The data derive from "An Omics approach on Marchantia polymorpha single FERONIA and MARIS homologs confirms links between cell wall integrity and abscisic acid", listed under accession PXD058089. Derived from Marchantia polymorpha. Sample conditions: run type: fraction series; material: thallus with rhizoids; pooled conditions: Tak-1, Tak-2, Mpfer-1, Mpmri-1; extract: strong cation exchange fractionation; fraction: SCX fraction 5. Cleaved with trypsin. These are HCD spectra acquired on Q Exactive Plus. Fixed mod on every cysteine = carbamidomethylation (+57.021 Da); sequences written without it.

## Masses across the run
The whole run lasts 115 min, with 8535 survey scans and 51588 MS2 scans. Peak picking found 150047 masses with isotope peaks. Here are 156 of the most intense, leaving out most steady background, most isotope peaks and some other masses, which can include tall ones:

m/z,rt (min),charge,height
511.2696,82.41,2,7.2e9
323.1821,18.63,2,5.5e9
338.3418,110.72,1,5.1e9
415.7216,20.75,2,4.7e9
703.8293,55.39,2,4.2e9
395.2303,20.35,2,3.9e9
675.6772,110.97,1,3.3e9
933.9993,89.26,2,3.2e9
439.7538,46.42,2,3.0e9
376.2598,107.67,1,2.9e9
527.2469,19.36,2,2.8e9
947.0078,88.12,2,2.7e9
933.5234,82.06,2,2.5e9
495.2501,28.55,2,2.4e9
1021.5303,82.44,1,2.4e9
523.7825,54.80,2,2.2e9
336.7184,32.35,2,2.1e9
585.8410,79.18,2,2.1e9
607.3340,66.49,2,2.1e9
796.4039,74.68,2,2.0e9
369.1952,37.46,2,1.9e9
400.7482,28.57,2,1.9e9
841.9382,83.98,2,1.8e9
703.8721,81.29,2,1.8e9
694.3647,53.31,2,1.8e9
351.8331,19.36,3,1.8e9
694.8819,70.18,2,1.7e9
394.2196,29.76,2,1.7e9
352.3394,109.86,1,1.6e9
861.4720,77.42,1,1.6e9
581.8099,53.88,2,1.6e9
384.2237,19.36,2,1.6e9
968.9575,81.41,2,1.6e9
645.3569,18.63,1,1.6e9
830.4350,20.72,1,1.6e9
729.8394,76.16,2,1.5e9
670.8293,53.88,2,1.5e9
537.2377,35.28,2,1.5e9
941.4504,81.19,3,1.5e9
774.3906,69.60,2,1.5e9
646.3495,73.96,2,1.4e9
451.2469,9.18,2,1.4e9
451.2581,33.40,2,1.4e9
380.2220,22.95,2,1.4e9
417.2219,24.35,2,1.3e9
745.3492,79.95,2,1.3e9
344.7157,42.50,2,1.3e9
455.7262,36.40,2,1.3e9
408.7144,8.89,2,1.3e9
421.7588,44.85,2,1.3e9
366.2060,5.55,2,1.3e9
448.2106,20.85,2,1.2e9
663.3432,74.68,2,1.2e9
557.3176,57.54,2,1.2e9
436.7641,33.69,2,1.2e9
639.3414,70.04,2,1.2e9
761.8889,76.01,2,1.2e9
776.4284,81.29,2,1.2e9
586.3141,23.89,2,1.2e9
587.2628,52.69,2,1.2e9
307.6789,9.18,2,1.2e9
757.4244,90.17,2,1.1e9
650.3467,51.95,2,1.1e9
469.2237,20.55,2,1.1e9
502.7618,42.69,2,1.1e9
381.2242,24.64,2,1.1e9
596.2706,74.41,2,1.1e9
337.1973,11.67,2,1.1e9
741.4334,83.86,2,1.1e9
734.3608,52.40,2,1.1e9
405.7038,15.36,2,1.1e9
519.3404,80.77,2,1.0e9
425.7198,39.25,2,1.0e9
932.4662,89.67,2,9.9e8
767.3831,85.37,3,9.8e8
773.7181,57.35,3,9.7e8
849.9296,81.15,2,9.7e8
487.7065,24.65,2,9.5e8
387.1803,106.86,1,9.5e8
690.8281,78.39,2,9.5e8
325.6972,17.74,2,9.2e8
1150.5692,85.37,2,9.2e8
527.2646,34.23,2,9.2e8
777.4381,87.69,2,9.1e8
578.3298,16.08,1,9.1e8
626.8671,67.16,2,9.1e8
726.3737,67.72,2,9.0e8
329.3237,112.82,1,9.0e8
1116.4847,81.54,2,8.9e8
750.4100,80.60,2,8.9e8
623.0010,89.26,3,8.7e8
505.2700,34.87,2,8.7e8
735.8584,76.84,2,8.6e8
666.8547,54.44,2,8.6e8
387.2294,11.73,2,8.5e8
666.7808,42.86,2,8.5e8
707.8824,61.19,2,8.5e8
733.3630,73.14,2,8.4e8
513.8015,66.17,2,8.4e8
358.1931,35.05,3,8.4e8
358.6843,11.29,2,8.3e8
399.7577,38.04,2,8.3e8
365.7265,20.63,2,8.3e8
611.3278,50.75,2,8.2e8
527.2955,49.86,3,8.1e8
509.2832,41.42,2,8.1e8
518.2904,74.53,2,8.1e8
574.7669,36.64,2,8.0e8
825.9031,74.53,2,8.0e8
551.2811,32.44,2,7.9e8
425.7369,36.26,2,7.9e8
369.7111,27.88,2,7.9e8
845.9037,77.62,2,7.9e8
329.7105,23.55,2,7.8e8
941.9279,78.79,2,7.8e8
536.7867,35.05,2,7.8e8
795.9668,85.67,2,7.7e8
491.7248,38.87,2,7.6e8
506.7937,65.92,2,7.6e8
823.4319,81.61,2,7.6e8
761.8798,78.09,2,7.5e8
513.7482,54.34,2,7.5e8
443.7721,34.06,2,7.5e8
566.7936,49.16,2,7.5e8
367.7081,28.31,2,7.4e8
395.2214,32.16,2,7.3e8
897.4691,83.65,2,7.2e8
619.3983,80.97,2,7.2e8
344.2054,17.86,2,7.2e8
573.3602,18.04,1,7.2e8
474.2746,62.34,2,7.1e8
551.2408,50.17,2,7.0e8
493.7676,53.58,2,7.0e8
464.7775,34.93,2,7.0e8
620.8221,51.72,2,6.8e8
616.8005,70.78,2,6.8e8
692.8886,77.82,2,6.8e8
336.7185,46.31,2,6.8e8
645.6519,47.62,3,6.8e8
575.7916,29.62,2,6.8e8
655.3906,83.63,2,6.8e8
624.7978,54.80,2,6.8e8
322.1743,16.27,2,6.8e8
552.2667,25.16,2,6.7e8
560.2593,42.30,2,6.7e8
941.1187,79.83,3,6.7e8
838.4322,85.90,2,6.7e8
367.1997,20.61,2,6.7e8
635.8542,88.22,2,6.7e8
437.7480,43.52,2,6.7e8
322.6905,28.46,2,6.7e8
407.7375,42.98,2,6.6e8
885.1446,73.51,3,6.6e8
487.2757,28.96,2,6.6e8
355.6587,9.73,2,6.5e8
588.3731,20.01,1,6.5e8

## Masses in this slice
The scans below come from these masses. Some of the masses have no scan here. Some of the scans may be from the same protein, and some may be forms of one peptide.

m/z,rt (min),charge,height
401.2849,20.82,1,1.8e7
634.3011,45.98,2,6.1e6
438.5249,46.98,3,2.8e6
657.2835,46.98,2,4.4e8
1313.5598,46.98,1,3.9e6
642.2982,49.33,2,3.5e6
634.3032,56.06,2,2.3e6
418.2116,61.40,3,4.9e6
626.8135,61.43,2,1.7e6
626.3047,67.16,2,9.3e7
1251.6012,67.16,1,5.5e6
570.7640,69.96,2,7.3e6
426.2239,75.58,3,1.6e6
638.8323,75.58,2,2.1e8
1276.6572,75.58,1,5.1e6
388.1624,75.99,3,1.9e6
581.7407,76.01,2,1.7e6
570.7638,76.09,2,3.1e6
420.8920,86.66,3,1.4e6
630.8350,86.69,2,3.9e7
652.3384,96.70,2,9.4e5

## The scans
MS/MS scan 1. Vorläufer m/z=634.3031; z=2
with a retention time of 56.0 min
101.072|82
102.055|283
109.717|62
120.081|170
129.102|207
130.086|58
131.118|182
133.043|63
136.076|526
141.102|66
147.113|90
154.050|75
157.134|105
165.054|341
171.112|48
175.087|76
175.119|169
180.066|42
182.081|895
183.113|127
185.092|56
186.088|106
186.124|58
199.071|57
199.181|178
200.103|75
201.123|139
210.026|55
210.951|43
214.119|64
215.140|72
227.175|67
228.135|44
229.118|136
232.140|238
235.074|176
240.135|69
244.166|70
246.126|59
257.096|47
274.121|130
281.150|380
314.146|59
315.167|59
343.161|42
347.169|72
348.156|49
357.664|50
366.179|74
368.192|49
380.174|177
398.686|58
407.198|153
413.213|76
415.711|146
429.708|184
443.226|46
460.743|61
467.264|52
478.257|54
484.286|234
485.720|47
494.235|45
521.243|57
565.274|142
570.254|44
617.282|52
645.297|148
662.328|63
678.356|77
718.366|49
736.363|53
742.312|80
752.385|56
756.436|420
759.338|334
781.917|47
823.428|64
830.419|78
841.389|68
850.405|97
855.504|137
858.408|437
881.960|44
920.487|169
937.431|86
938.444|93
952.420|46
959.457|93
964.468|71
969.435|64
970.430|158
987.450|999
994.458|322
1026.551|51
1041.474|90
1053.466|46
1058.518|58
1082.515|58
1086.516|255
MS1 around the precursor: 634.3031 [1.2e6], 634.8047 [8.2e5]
Ions assigned:
immonium Q: 101.072
immonium E: 102.055
immonium Y: 136.076
y1+: 182.081
b2+: 186.124
y2+: 281.150
b5-H2O++: 314.146
b3+: 315.167
internal NVE: 343.161
b6++: 380.174
b7++: 429.708
b4+: 443.226
b8-NH3++: 485.720
b8++: 494.235
b5+: 645.297
b6-NH3+: 742.312
b6+: 759.338
a7+: 830.419
b7-NH3+: 841.389
b7+: 858.408
a8+: 959.457
b8-H2O+: 969.435
b8-NH3+: 970.430
b8+: 987.450
a9+: 1058.518
b9+: 1086.516
Peptide: KGEQW(ox)NVEVY
Probability correct: 0.90

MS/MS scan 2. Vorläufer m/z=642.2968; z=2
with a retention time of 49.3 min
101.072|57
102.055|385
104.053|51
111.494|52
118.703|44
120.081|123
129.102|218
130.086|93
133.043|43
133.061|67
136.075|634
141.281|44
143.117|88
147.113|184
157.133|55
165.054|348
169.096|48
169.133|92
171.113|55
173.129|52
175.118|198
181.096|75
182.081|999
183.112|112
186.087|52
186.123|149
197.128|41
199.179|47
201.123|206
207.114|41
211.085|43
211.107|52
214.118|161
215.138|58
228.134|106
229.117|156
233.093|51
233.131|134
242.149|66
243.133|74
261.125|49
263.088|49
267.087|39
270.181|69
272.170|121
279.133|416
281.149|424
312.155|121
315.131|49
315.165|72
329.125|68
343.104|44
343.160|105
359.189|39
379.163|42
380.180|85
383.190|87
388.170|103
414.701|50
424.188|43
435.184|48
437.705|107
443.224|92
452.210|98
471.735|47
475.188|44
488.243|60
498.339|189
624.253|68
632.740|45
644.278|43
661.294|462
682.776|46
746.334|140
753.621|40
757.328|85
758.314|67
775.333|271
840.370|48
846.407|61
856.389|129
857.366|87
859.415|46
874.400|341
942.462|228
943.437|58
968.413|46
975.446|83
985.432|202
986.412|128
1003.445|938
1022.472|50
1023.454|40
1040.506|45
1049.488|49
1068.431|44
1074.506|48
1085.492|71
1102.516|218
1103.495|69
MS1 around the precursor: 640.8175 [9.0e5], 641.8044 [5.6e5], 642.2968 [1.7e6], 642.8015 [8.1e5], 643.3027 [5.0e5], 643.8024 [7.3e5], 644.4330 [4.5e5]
Against scan 1, this peptide measures about 15.99 Da heavier. Recurring here: scan 1's b2+, b3+, b4+, y1+ and y2+. Shifted by that mass, divided by the ion's charge: scan 1's b5+ to 661.294, b6+ to 775.333, b6++ to 388.170, b7+ to 874.400, b7++ to 437.705.
Ions assigned:
immonium Q: 101.072
immonium E: 102.055
immonium Y: 136.075
b2-NH3+: 169.096
y1+: 182.081
b2+: 186.123
internal VE-CO: 201.123
internal VE-H2O: 211.107
internal NV: 214.118
internal VE: 229.117
y2+: 281.149
internal GEQ: 315.131
b3+: 315.165
internal NVE: 343.160
b6-H2O++: 379.163
b6++: 388.170
b7++: 437.705
b4+: 443.224
b5+: 661.294
b6-H2O+: 757.328
b6-NH3+: 758.314
b6+: 775.333
a7+: 846.407
b7-H2O+: 856.389
b7-NH3+: 857.366
b7+: 874.400
a8+: 975.446
b8-H2O+: 985.432
b8-NH3+: 986.412
b8+: 1003.445
b9-NH3+: 1085.492
b9+: 1102.516
Peptide: KGEQW(diox)NVEVY
Probability correct: 0.90

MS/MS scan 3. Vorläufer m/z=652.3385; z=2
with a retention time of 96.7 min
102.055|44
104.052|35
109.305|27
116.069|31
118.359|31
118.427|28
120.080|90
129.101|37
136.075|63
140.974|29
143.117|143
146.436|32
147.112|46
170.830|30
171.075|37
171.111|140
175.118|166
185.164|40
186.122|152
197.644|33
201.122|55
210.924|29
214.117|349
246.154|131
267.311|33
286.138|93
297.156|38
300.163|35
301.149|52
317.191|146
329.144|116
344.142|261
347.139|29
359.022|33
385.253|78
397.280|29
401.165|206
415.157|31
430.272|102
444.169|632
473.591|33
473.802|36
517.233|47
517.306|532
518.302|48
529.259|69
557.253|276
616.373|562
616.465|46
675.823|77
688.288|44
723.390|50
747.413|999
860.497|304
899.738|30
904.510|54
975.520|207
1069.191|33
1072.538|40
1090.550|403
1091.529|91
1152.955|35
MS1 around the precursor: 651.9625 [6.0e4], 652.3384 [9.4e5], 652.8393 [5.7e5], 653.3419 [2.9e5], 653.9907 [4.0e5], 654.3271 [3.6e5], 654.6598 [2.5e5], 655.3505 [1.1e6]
Ions assigned:
immonium M: 104.052
y1+: 175.118
a2+: 186.122
internal SL: 201.122
b2+: 214.117
y2+: 246.154
y3-NH3+: 300.163
a3+: 301.149
y3+: 317.191
b3+: 329.144
internal IDD: 344.142
y4+: 430.272
b4+: 444.169
y5+: 517.306
a5+: 529.259
b5+: 557.253
y6+: 616.373
b6+: 688.288
y7+: 747.413
y8+: 860.497
y9+: 975.520
y10-H2O+: 1072.538
y10+: 1090.550
Peptide: (carb)-GIDDIMVSLAAR
Probability correct: 0.85

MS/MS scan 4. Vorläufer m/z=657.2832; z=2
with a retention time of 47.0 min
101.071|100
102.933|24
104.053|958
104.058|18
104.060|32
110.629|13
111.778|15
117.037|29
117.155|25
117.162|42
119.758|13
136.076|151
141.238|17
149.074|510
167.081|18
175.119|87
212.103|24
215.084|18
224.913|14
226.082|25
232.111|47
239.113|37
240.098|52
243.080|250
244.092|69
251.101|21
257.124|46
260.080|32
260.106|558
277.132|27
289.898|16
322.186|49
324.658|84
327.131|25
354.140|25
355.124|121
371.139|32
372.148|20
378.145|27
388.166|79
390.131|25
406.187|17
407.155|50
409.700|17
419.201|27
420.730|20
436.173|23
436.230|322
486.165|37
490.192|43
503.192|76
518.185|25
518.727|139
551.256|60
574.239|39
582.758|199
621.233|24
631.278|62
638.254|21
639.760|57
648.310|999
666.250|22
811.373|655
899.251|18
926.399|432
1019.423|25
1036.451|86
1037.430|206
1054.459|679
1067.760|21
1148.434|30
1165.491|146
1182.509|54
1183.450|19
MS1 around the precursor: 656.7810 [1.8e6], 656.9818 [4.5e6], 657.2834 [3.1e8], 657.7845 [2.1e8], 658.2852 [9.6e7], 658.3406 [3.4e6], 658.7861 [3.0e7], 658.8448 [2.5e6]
Ions assigned:
immonium Q: 101.071
immonium M: 104.053
immonium Y: 136.076
y1+: 175.119
a2+: 232.111
b2-NH3+: 243.080
internal QD: 244.092
internal QQ: 257.124
b2+: 260.106
y2+: 322.186
y5++: 324.658
internal PDN: 327.131
b3-NH3+: 371.139
b3+: 388.166
y6++: 406.187
internal QDY: 407.155
y3-NH3+: 419.201
y3+: 436.230
b4-NH3+: 486.165
internal YPDN: 490.192
b4+: 503.192
y8-H2O++: 518.727
y4+: 551.256
y9-H2O++: 582.758
y5-NH3+: 631.278
y5+: 648.310
b5+: 666.250
y6+: 811.373
y7+: 926.399
y8-H2O+: 1036.451
y8-NH3+: 1037.430
y8+: 1054.459
y9-NH3+: 1165.491
y9+: 1182.509
Peptide: MQQDYPDNFR
Probability correct: 0.99

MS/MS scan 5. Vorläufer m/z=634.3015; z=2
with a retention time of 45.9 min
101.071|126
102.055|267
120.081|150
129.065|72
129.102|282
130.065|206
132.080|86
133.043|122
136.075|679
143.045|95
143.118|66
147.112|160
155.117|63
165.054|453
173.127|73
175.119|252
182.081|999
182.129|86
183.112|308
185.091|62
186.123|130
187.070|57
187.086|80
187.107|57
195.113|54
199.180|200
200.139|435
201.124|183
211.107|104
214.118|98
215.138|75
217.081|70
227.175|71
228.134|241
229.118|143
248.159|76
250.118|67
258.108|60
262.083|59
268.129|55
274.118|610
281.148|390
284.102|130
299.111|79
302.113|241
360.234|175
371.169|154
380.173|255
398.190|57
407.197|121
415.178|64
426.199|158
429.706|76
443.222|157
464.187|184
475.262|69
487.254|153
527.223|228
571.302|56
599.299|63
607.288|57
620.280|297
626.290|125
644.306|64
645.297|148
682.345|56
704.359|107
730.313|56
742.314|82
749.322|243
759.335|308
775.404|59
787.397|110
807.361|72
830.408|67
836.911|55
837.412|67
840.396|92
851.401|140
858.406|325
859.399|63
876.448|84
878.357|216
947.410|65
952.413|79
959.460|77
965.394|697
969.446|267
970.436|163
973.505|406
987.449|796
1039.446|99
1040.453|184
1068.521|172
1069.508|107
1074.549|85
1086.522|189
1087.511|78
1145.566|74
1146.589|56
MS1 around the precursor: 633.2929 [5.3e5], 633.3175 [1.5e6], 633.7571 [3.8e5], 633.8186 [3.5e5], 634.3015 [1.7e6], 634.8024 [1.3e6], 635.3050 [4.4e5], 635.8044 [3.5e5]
The same precursor as scan 1, but 10 min earlier. Recurring here: that scan's b6+, b6++, b7+, b7++, b8+, b9+, y1+ and y2+.
Ions assigned:
immonium Q: 101.071
immonium E: 102.055
immonium Y: 136.075
y1+: 182.081
b2+: 186.123
y2+: 281.148
b6-H2O++: 371.169
b6++: 380.173
b4-NH3+: 426.199
b7++: 429.706
b4+: 443.222
b5+: 645.297
b6-NH3+: 742.314
b6+: 759.335
y6-H2O+: 807.361
a7+: 830.408
b7-H2O+: 840.396
b7+: 858.406
a8+: 959.460
b8-H2O+: 969.446
b8+: 987.449
b9+: 1086.522
Peptide: KGEQW(ox)NVEVY
Probability correct: 0.90

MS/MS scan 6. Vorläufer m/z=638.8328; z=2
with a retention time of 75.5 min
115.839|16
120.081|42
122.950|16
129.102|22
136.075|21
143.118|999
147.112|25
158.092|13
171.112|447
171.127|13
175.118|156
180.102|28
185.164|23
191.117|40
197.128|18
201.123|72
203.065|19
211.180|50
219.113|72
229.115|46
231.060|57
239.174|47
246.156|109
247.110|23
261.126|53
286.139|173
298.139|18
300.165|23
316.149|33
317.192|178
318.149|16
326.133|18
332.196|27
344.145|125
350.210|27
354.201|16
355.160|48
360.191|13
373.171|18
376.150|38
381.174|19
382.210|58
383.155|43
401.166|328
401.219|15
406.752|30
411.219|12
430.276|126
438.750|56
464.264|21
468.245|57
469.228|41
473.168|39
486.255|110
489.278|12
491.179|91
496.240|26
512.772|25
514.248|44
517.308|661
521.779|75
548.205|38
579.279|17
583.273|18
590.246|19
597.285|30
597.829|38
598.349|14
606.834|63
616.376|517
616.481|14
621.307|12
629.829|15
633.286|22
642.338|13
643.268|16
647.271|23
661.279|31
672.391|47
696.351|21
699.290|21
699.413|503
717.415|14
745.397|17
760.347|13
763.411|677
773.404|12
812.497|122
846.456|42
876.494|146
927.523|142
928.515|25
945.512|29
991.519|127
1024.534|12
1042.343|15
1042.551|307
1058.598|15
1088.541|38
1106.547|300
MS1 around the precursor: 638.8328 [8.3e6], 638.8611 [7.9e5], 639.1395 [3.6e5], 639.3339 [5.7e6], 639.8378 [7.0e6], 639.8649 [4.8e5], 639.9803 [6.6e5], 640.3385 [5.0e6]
Against scan 3, the neutral mass is about 27.01 Da lighter. Recurring here: that scan's y1+, y2+, y3+, y4+, y5+ and y6+. Moved by the same mass: scan 3's b6+ to 661.279.
Ions assigned:
a2+: 143.118
y1-NH3+: 158.092
b2+: 171.112
y1+: 175.118
internal SL: 201.123
internal DD-CO: 203.065
internal DD: 231.060
y2+: 246.156
internal M(ox)V: 247.110
internal IM(ox): 261.126
b3+: 286.139
y3-NH3+: 300.165
y3+: 317.192
internal IDD: 344.145
y7-CH4SO++: 350.210
internal IM(ox)V: 360.191
a4+: 373.171
internal DIM(ox): 376.150
y7++: 382.210
b4-H2O+: 383.155
b4+: 401.166
y8-CH4SO++: 406.752
y4+: 430.276
y8++: 438.750
a5+: 486.255
internal DDIM(ox): 491.179
b5-H2O+: 496.240
b5+: 514.248
y5+: 517.308
b6-CH4SO+: 597.285
p-CH4SO++: 606.834
y6+: 616.376
p-H2O++: 629.829
a6+: 633.286
b6-H2O+: 643.268
b6+: 661.279
b7-CH4SO+: 696.351
y7-CH4SO+: 699.413
y7-H2O+: 745.397
b7+: 760.347
y7+: 763.411
y8-CH4SO+: 812.497
y8+: 876.494
y9-CH4SO+: 927.523
y9+: 991.519
y10-CH4SO+: 1042.551
y10-H2O+: 1088.541
y10+: 1106.547
Peptide: GIDDIM(ox)VSLAAR
Probability correct: 0.99

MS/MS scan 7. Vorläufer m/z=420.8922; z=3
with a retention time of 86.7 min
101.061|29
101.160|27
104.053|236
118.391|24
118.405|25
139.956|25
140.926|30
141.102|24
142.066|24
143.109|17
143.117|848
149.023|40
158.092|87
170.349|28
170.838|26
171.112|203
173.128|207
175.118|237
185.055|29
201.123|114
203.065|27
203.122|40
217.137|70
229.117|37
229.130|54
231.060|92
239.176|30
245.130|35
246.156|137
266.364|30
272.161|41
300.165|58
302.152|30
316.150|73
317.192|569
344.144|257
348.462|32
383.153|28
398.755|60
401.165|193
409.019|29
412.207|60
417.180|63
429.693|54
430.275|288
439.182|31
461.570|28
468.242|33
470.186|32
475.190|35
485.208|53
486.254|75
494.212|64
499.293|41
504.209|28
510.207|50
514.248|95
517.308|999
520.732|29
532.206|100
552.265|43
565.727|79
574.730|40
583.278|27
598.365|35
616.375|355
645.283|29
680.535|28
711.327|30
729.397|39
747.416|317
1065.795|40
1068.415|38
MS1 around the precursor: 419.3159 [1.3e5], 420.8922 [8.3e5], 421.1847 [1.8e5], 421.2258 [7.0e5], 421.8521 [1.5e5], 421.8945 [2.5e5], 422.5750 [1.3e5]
Relative to scan 6, the neutral mass is about 16.00 Da lighter. Recurring here: scan 6's b4+, b5+, y1+, y2+, y3+, y4+, y5+ and y6+. Shifted by that mass: scan 6's b6+ to 645.283, y7+ to 747.416.
Ions assigned:
immonium M: 104.053
a2+: 143.117
y1-NH3+: 158.092
b2+: 171.112
internal SL-CO: 173.128
y1+: 175.118
internal SL: 201.123
internal DD-CO: 203.065
internal IM-CO: 217.137
internal ID: 229.117
y2-NH3+: 229.130
internal DD: 231.060
internal IM: 245.130
y2+: 246.156
internal SLA: 272.161
y3-NH3+: 300.165
y3+: 317.192
internal IDD: 344.144
b4-H2O+: 383.153
b4+: 401.165
y4+: 430.275
a5+: 486.254
y5-H2O+: 499.293
b5+: 514.248
y5+: 517.308
y6-H2O+: 598.365
y6+: 616.375
b6+: 645.283
y7+: 747.416
Peptide: GIDDIMVSLAAR
Probability correct: 0.99

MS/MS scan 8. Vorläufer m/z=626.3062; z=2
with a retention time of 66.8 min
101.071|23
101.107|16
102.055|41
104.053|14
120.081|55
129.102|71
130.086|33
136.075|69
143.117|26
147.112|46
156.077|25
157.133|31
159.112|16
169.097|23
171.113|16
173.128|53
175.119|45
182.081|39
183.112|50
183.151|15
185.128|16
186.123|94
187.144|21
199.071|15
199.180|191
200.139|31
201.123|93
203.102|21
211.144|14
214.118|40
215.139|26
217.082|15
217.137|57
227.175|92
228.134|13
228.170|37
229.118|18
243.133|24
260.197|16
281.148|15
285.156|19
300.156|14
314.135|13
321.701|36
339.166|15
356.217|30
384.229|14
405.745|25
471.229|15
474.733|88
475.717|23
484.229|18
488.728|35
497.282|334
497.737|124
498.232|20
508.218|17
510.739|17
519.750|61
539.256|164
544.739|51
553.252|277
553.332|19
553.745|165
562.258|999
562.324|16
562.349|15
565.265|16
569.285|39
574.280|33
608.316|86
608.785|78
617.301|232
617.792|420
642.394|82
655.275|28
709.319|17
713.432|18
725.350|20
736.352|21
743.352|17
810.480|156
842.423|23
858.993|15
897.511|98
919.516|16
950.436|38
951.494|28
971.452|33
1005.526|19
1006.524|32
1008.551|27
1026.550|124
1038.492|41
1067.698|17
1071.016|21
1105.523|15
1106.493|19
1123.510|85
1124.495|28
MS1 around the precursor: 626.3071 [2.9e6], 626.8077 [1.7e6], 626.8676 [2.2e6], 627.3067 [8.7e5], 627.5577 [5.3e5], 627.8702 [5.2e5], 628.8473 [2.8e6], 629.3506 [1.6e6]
Against scan 5, the neutral mass is about 15.99 Da lighter. Shared peaks include that scan's b2+, y1+ and y2+. Shifted by that mass: scan 5's b6+ to 743.352, b7+ to 842.423, b8+ to 971.452.
Ions assigned:
immonium Q: 101.071
a1+: 101.107
immonium E: 102.055
immonium Y: 136.075
b2-NH3+: 169.097
y1+: 182.081
b2+: 186.123
y2+: 281.148
p-H2O++: 617.301
p-NH3++: 617.792
b6-H2O+: 725.350
b6+: 743.352
b7+: 842.423
b8+: 971.452
y9-NH3+: 1106.493
y9+: 1123.510
Peptide: KGEQWNVEVY
Probability correct: 0.90
Probable second peptide in the scan: LIESPAPGIISR (2+), giving y1+ 175.119, b2+ 227.175, b3+ 356.217, y6+ 642.394, y7+ 713.432, y8+ 810.480, y9+ 897.511, y10+ 1026.550

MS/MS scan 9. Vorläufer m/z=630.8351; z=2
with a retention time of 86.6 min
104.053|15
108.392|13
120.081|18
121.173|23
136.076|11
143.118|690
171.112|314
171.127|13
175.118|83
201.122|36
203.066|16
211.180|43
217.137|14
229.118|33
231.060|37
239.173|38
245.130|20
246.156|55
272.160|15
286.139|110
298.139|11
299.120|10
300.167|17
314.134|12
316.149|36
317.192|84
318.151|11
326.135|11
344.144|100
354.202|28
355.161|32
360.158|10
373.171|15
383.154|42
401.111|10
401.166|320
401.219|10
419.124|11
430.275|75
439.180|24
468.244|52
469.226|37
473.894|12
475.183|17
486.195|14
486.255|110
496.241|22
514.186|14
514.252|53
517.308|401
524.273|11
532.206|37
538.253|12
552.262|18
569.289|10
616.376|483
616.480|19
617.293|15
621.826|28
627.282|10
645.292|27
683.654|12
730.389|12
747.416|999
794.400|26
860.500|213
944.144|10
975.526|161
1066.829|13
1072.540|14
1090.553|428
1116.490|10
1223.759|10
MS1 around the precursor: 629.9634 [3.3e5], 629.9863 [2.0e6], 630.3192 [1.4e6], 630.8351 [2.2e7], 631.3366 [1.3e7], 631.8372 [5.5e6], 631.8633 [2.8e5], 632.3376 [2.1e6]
The same neutral mass as scan 7, in a different charge state and at about the same time. The peaks in common include that scan's b6+, y1+, y2+, y3+, y4+, y5+, y6+ and y7+.
Ions assigned:
immonium M: 104.053
a2+: 143.118
b2+: 171.112
y1+: 175.118
internal SL: 201.122
internal DD-CO: 203.066
internal IM-CO: 217.137
internal ID: 229.118
internal DD: 231.060
internal IM: 245.130
y2+: 246.156
internal SLA: 272.160
b3+: 286.139
y3-NH3+: 300.167
y3+: 317.192
internal IDD: 344.144
internal DIM: 360.158
a4+: 373.171
b4-H2O+: 383.154
b4+: 401.166
y4+: 430.275
internal DDIM: 475.183
a5+: 486.255
b5-H2O+: 496.241
b5+: 514.252
y5+: 517.308
y6+: 616.376
a6+: 617.293
p-H2O++: 621.826
b6-H2O+: 627.282
b6+: 645.292
y7-NH3+: 730.389
y7+: 747.416
y8+: 860.500
y9+: 975.526
y10-H2O+: 1072.540
y10+: 1090.553
Peptide: GIDDIMVSLAAR
Probability correct: 0.99

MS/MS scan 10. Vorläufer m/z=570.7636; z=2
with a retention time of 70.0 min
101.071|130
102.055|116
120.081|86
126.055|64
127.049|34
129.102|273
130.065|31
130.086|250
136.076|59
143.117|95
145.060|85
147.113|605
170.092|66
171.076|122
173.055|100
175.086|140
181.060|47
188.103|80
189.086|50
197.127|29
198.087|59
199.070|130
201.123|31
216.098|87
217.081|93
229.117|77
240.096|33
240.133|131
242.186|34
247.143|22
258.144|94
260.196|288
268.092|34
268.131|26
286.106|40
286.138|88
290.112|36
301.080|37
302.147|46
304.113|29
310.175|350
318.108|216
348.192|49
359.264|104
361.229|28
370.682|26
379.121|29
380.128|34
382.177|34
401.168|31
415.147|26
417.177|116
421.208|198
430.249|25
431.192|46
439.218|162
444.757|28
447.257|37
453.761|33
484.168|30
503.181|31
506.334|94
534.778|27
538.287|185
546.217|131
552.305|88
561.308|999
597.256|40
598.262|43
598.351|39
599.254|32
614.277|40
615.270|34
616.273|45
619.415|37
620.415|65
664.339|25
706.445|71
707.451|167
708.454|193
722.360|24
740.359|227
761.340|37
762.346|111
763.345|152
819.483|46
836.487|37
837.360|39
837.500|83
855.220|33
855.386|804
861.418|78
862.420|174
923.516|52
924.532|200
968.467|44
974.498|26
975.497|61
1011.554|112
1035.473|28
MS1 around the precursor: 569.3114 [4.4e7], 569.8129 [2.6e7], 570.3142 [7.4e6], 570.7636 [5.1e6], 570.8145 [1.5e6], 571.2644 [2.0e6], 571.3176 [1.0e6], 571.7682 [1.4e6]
Ions assigned:
immonium E: 102.055
y1-H2O+: 129.102
y1-NH3+: 130.086
immonium Y: 136.076
a2+: 145.060
y1+: 147.113
b2+: 173.055
a3+: 258.144
b3-H2O+: 268.131
b3+: 286.138
y2+: 310.175
y5++: 370.682
b4+: 401.168
internal DW(ox)V: 417.177
y3-H2O+: 421.208
internal IDW(ox): 431.192
y3+: 439.218
y4+: 538.287
internal DW(ox)VE: 546.217
y5+: 740.359
y6+: 855.386
y7+: 968.467
Peptide: DGIDW(ox)VEYK
Probability correct: 0.90

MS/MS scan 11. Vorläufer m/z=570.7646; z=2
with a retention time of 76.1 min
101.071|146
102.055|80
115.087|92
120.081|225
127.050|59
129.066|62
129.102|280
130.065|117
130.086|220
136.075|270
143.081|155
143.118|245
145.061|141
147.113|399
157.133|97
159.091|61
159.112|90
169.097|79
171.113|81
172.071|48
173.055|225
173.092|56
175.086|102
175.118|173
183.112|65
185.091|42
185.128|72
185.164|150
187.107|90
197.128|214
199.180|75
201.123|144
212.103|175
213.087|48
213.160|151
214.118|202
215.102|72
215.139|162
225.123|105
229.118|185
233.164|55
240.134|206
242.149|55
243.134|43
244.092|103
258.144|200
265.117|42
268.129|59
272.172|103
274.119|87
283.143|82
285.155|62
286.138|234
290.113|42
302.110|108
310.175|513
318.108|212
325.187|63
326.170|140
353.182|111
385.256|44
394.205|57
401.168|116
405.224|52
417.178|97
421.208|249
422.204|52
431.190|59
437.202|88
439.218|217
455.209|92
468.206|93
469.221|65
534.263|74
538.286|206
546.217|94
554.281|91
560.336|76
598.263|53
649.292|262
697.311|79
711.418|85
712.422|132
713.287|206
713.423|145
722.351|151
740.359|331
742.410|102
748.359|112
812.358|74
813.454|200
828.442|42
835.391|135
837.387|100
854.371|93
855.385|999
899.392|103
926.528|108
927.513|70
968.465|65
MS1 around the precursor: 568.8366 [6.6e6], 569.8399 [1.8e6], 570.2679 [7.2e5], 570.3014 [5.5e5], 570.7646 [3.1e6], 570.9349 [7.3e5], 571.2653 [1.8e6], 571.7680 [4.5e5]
Same precursor as scan 10, but 6 min later. The peaks in common include scan 10's b4+, y1+, y2+, y3+, y4+, y5+, y6+ and y7+.
Ions assigned:
immonium E: 102.055
y1-H2O+: 129.102
y1-NH3+: 130.086
immonium Y: 136.075
a2+: 145.061
y1+: 147.113
immonium W: 159.091
b2+: 173.055
a3+: 258.144
b3-H2O+: 268.129
b3+: 286.138
y2+: 310.175
b4+: 401.168
internal DW(ox)V: 417.178
y3-H2O+: 421.208
internal IDW(ox): 431.190
y3+: 439.218
y4+: 538.286
internal DW(ox)VE: 546.217
y5-H2O+: 722.351
y5+: 740.359
y6+: 855.385
y7+: 968.465
Peptide: DGIDW(ox)VEYK
Probability correct: 0.75

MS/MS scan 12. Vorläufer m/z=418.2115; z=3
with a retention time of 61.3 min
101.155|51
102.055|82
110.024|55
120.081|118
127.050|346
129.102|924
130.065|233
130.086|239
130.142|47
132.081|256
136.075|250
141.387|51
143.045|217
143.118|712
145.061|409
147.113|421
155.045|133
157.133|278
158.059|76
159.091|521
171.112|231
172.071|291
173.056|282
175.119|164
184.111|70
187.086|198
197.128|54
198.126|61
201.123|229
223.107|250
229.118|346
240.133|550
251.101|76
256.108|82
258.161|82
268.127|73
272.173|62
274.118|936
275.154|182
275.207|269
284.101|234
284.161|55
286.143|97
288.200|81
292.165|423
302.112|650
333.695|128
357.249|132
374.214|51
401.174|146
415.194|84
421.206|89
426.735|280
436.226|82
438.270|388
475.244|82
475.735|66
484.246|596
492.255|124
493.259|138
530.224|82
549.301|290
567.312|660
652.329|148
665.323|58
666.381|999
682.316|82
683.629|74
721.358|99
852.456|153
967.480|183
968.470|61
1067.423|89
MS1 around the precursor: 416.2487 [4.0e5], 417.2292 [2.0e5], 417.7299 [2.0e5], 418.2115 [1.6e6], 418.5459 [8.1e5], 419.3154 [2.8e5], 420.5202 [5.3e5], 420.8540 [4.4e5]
Compared with scan 10, this peptide measures about 112.10 Da heavier. Recurring here: that scan's b2+, b3+ and y1+. Shifted by that mass, divided by the ion's charge: scan 10's y5+ to 852.456 (y6+ here), y5++ to 426.735 (y6++ here), y6+ to 967.480 (y7+ here).
Ions assigned:
immonium E: 102.055
y1-H2O+: 129.102
y1-NH3+: 130.086
immonium Y: 136.075
internal GI-CO: 143.118
a2+: 145.061
y1+: 147.113
b2-H2O+: 155.045
immonium W: 159.091
internal GI: 171.112
b2+: 173.056
internal ID-CO: 201.123
internal ID: 229.118
b3-H2O+: 268.127
internal DW-CO: 274.118
y4-H2O++: 275.154
y2+: 275.207
y4++: 284.161
b3+: 286.143
internal YK: 292.165
internal DW: 302.112
y5++: 333.695
internal IDW: 415.194
internal EYK: 421.206
y6++: 426.735
y3+: 438.270
y7-H2O++: 475.244
y7-NH3++: 475.735
y7++: 484.246
internal DWVE: 530.224
y4-H2O+: 549.301
y4+: 567.312
y5+: 666.381
y6+: 852.456
y7+: 967.480
Peptide: DGIDWVEYKK
Probability correct: 0.99

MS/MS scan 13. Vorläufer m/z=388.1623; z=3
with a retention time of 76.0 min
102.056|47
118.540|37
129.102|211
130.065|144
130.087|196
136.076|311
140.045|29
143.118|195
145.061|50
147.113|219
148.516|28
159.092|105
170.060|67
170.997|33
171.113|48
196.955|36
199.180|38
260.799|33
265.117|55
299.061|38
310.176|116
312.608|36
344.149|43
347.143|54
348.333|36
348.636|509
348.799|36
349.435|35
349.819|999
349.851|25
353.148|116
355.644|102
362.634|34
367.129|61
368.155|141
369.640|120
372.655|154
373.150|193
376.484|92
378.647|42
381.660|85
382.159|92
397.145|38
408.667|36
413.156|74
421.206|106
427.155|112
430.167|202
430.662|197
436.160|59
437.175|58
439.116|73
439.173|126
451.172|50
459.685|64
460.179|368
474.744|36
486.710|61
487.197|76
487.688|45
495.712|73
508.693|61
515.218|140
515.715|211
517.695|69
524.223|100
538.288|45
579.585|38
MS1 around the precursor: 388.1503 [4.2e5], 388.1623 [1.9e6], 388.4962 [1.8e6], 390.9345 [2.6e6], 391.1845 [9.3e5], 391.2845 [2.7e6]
Compared with scan 10, this peptide measures about 21.95 Da heavier. Shared peaks include scan 10's y1+, y2+ and y4+.
Ions assigned:
immonium E: 102.056
y1-H2O+: 129.102
y1-NH3+: 130.087
immonium Y: 136.076
a2+: 145.061
y1+: 147.113
immonium W: 159.092
y2+: 310.176
y8+++: 349.819
p-H2O+++: 382.159
y3-H2O+: 421.206
y6-H2O++: 430.167
y6-NH3++: 430.662
b4+: 439.116
y6++: 439.173
y7-H2O++: 486.710
y7-NH3++: 487.197
y7++: 495.712
y8-H2O++: 515.218
y8-NH3++: 515.715
y8++: 524.223
y4+: 538.288
Peptide: DGIDWVEYK plus a calcium ion in place of two protons (+37.947 Da), site not determined
Probability correct: 0.90

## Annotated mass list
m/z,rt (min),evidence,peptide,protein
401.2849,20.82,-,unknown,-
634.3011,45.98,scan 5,KGEQW(ox)NVEVY,"Ferredoxin--NADP reductase, chloroplastic (A0A176WBD1)"
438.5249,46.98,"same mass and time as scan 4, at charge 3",MQQDYPDNFR,"Ferredoxin--NADP reductase, chloroplastic (A0A176WBD1)"
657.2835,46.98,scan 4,MQQDYPDNFR,"Ferredoxin--NADP reductase, chloroplastic (A0A176WBD1)"
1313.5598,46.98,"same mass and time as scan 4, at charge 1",MQQDYPDNFR,"Ferredoxin--NADP reductase, chloroplastic (A0A176WBD1)"
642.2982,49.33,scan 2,KGEQW(diox)NVEVY,"Ferredoxin--NADP reductase, chloroplastic (A0A176WBD1)"
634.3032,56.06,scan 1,KGEQW(ox)NVEVY,"Ferredoxin--NADP reductase, chloroplastic (A0A176WBD1)"
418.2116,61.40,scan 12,DGIDWVEYKK,"Ferredoxin--NADP reductase, chloroplastic (A0A176WBD1)"
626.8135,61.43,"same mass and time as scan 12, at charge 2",DGIDWVEYKK,"Ferredoxin--NADP reductase, chloroplastic (A0A176WBD1)"
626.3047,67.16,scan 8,KGEQWNVEVY,"Ferredoxin--NADP reductase, chloroplastic (A0A176WBD1)"
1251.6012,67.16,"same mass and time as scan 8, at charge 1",KGEQWNVEVY,"Ferredoxin--NADP reductase, chloroplastic (A0A176WBD1)"
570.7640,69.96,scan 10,DGIDW(ox)VEYK,"Ferredoxin--NADP reductase, chloroplastic (A0A176WBD1)"
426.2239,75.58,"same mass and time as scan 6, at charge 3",GIDDIM(ox)VSLAAR,"Ferredoxin--NADP reductase, chloroplastic (A0A176WBD1)"
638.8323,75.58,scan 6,GIDDIM(ox)VSLAAR,"Ferredoxin--NADP reductase, chloroplastic (A0A176WBD1)"
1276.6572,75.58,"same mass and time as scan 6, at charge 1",GIDDIM(ox)VSLAAR,"Ferredoxin--NADP reductase, chloroplastic (A0A176WBD1)"
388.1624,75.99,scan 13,"DGIDWVEYK and a calcium ion in place of two protons (+37.947 Da), position not fixed by the fragments","Ferredoxin--NADP reductase, chloroplastic (A0A176WBD1)"
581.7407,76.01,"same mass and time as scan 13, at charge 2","DGIDWVEYK and a calcium ion in place of two protons (+37.947 Da), position not fixed by the fragments","Ferredoxin--NADP reductase, chloroplastic (A0A176WBD1)"
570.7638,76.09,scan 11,DGIDW(ox)VEYK (uncertain),"Ferredoxin--NADP reductase, chloroplastic (A0A176WBD1), if the peptide is right"
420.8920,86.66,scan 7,GIDDIMVSLAAR,"Ferredoxin--NADP reductase, chloroplastic (A0A176WBD1)"
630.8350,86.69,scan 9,GIDDIMVSLAAR,"Ferredoxin--NADP reductase, chloroplastic (A0A176WBD1)"
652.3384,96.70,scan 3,(carb)-GIDDIMVSLAAR,"Ferredoxin--NADP reductase, chloroplastic (A0A176WBD1)"

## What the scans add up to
- Scans 1, 2, 3, 4, 5, 6, 7, 8, 9, 10, 12 and 13: 5 peptides of Ferredoxin--NADP reductase, chloroplastic (AXG93_3612s1120, A0A176WBD1). These scans cover residues 278-287, 339-360 and 364-373 of its 373 residues. Scan 11 may belong here too.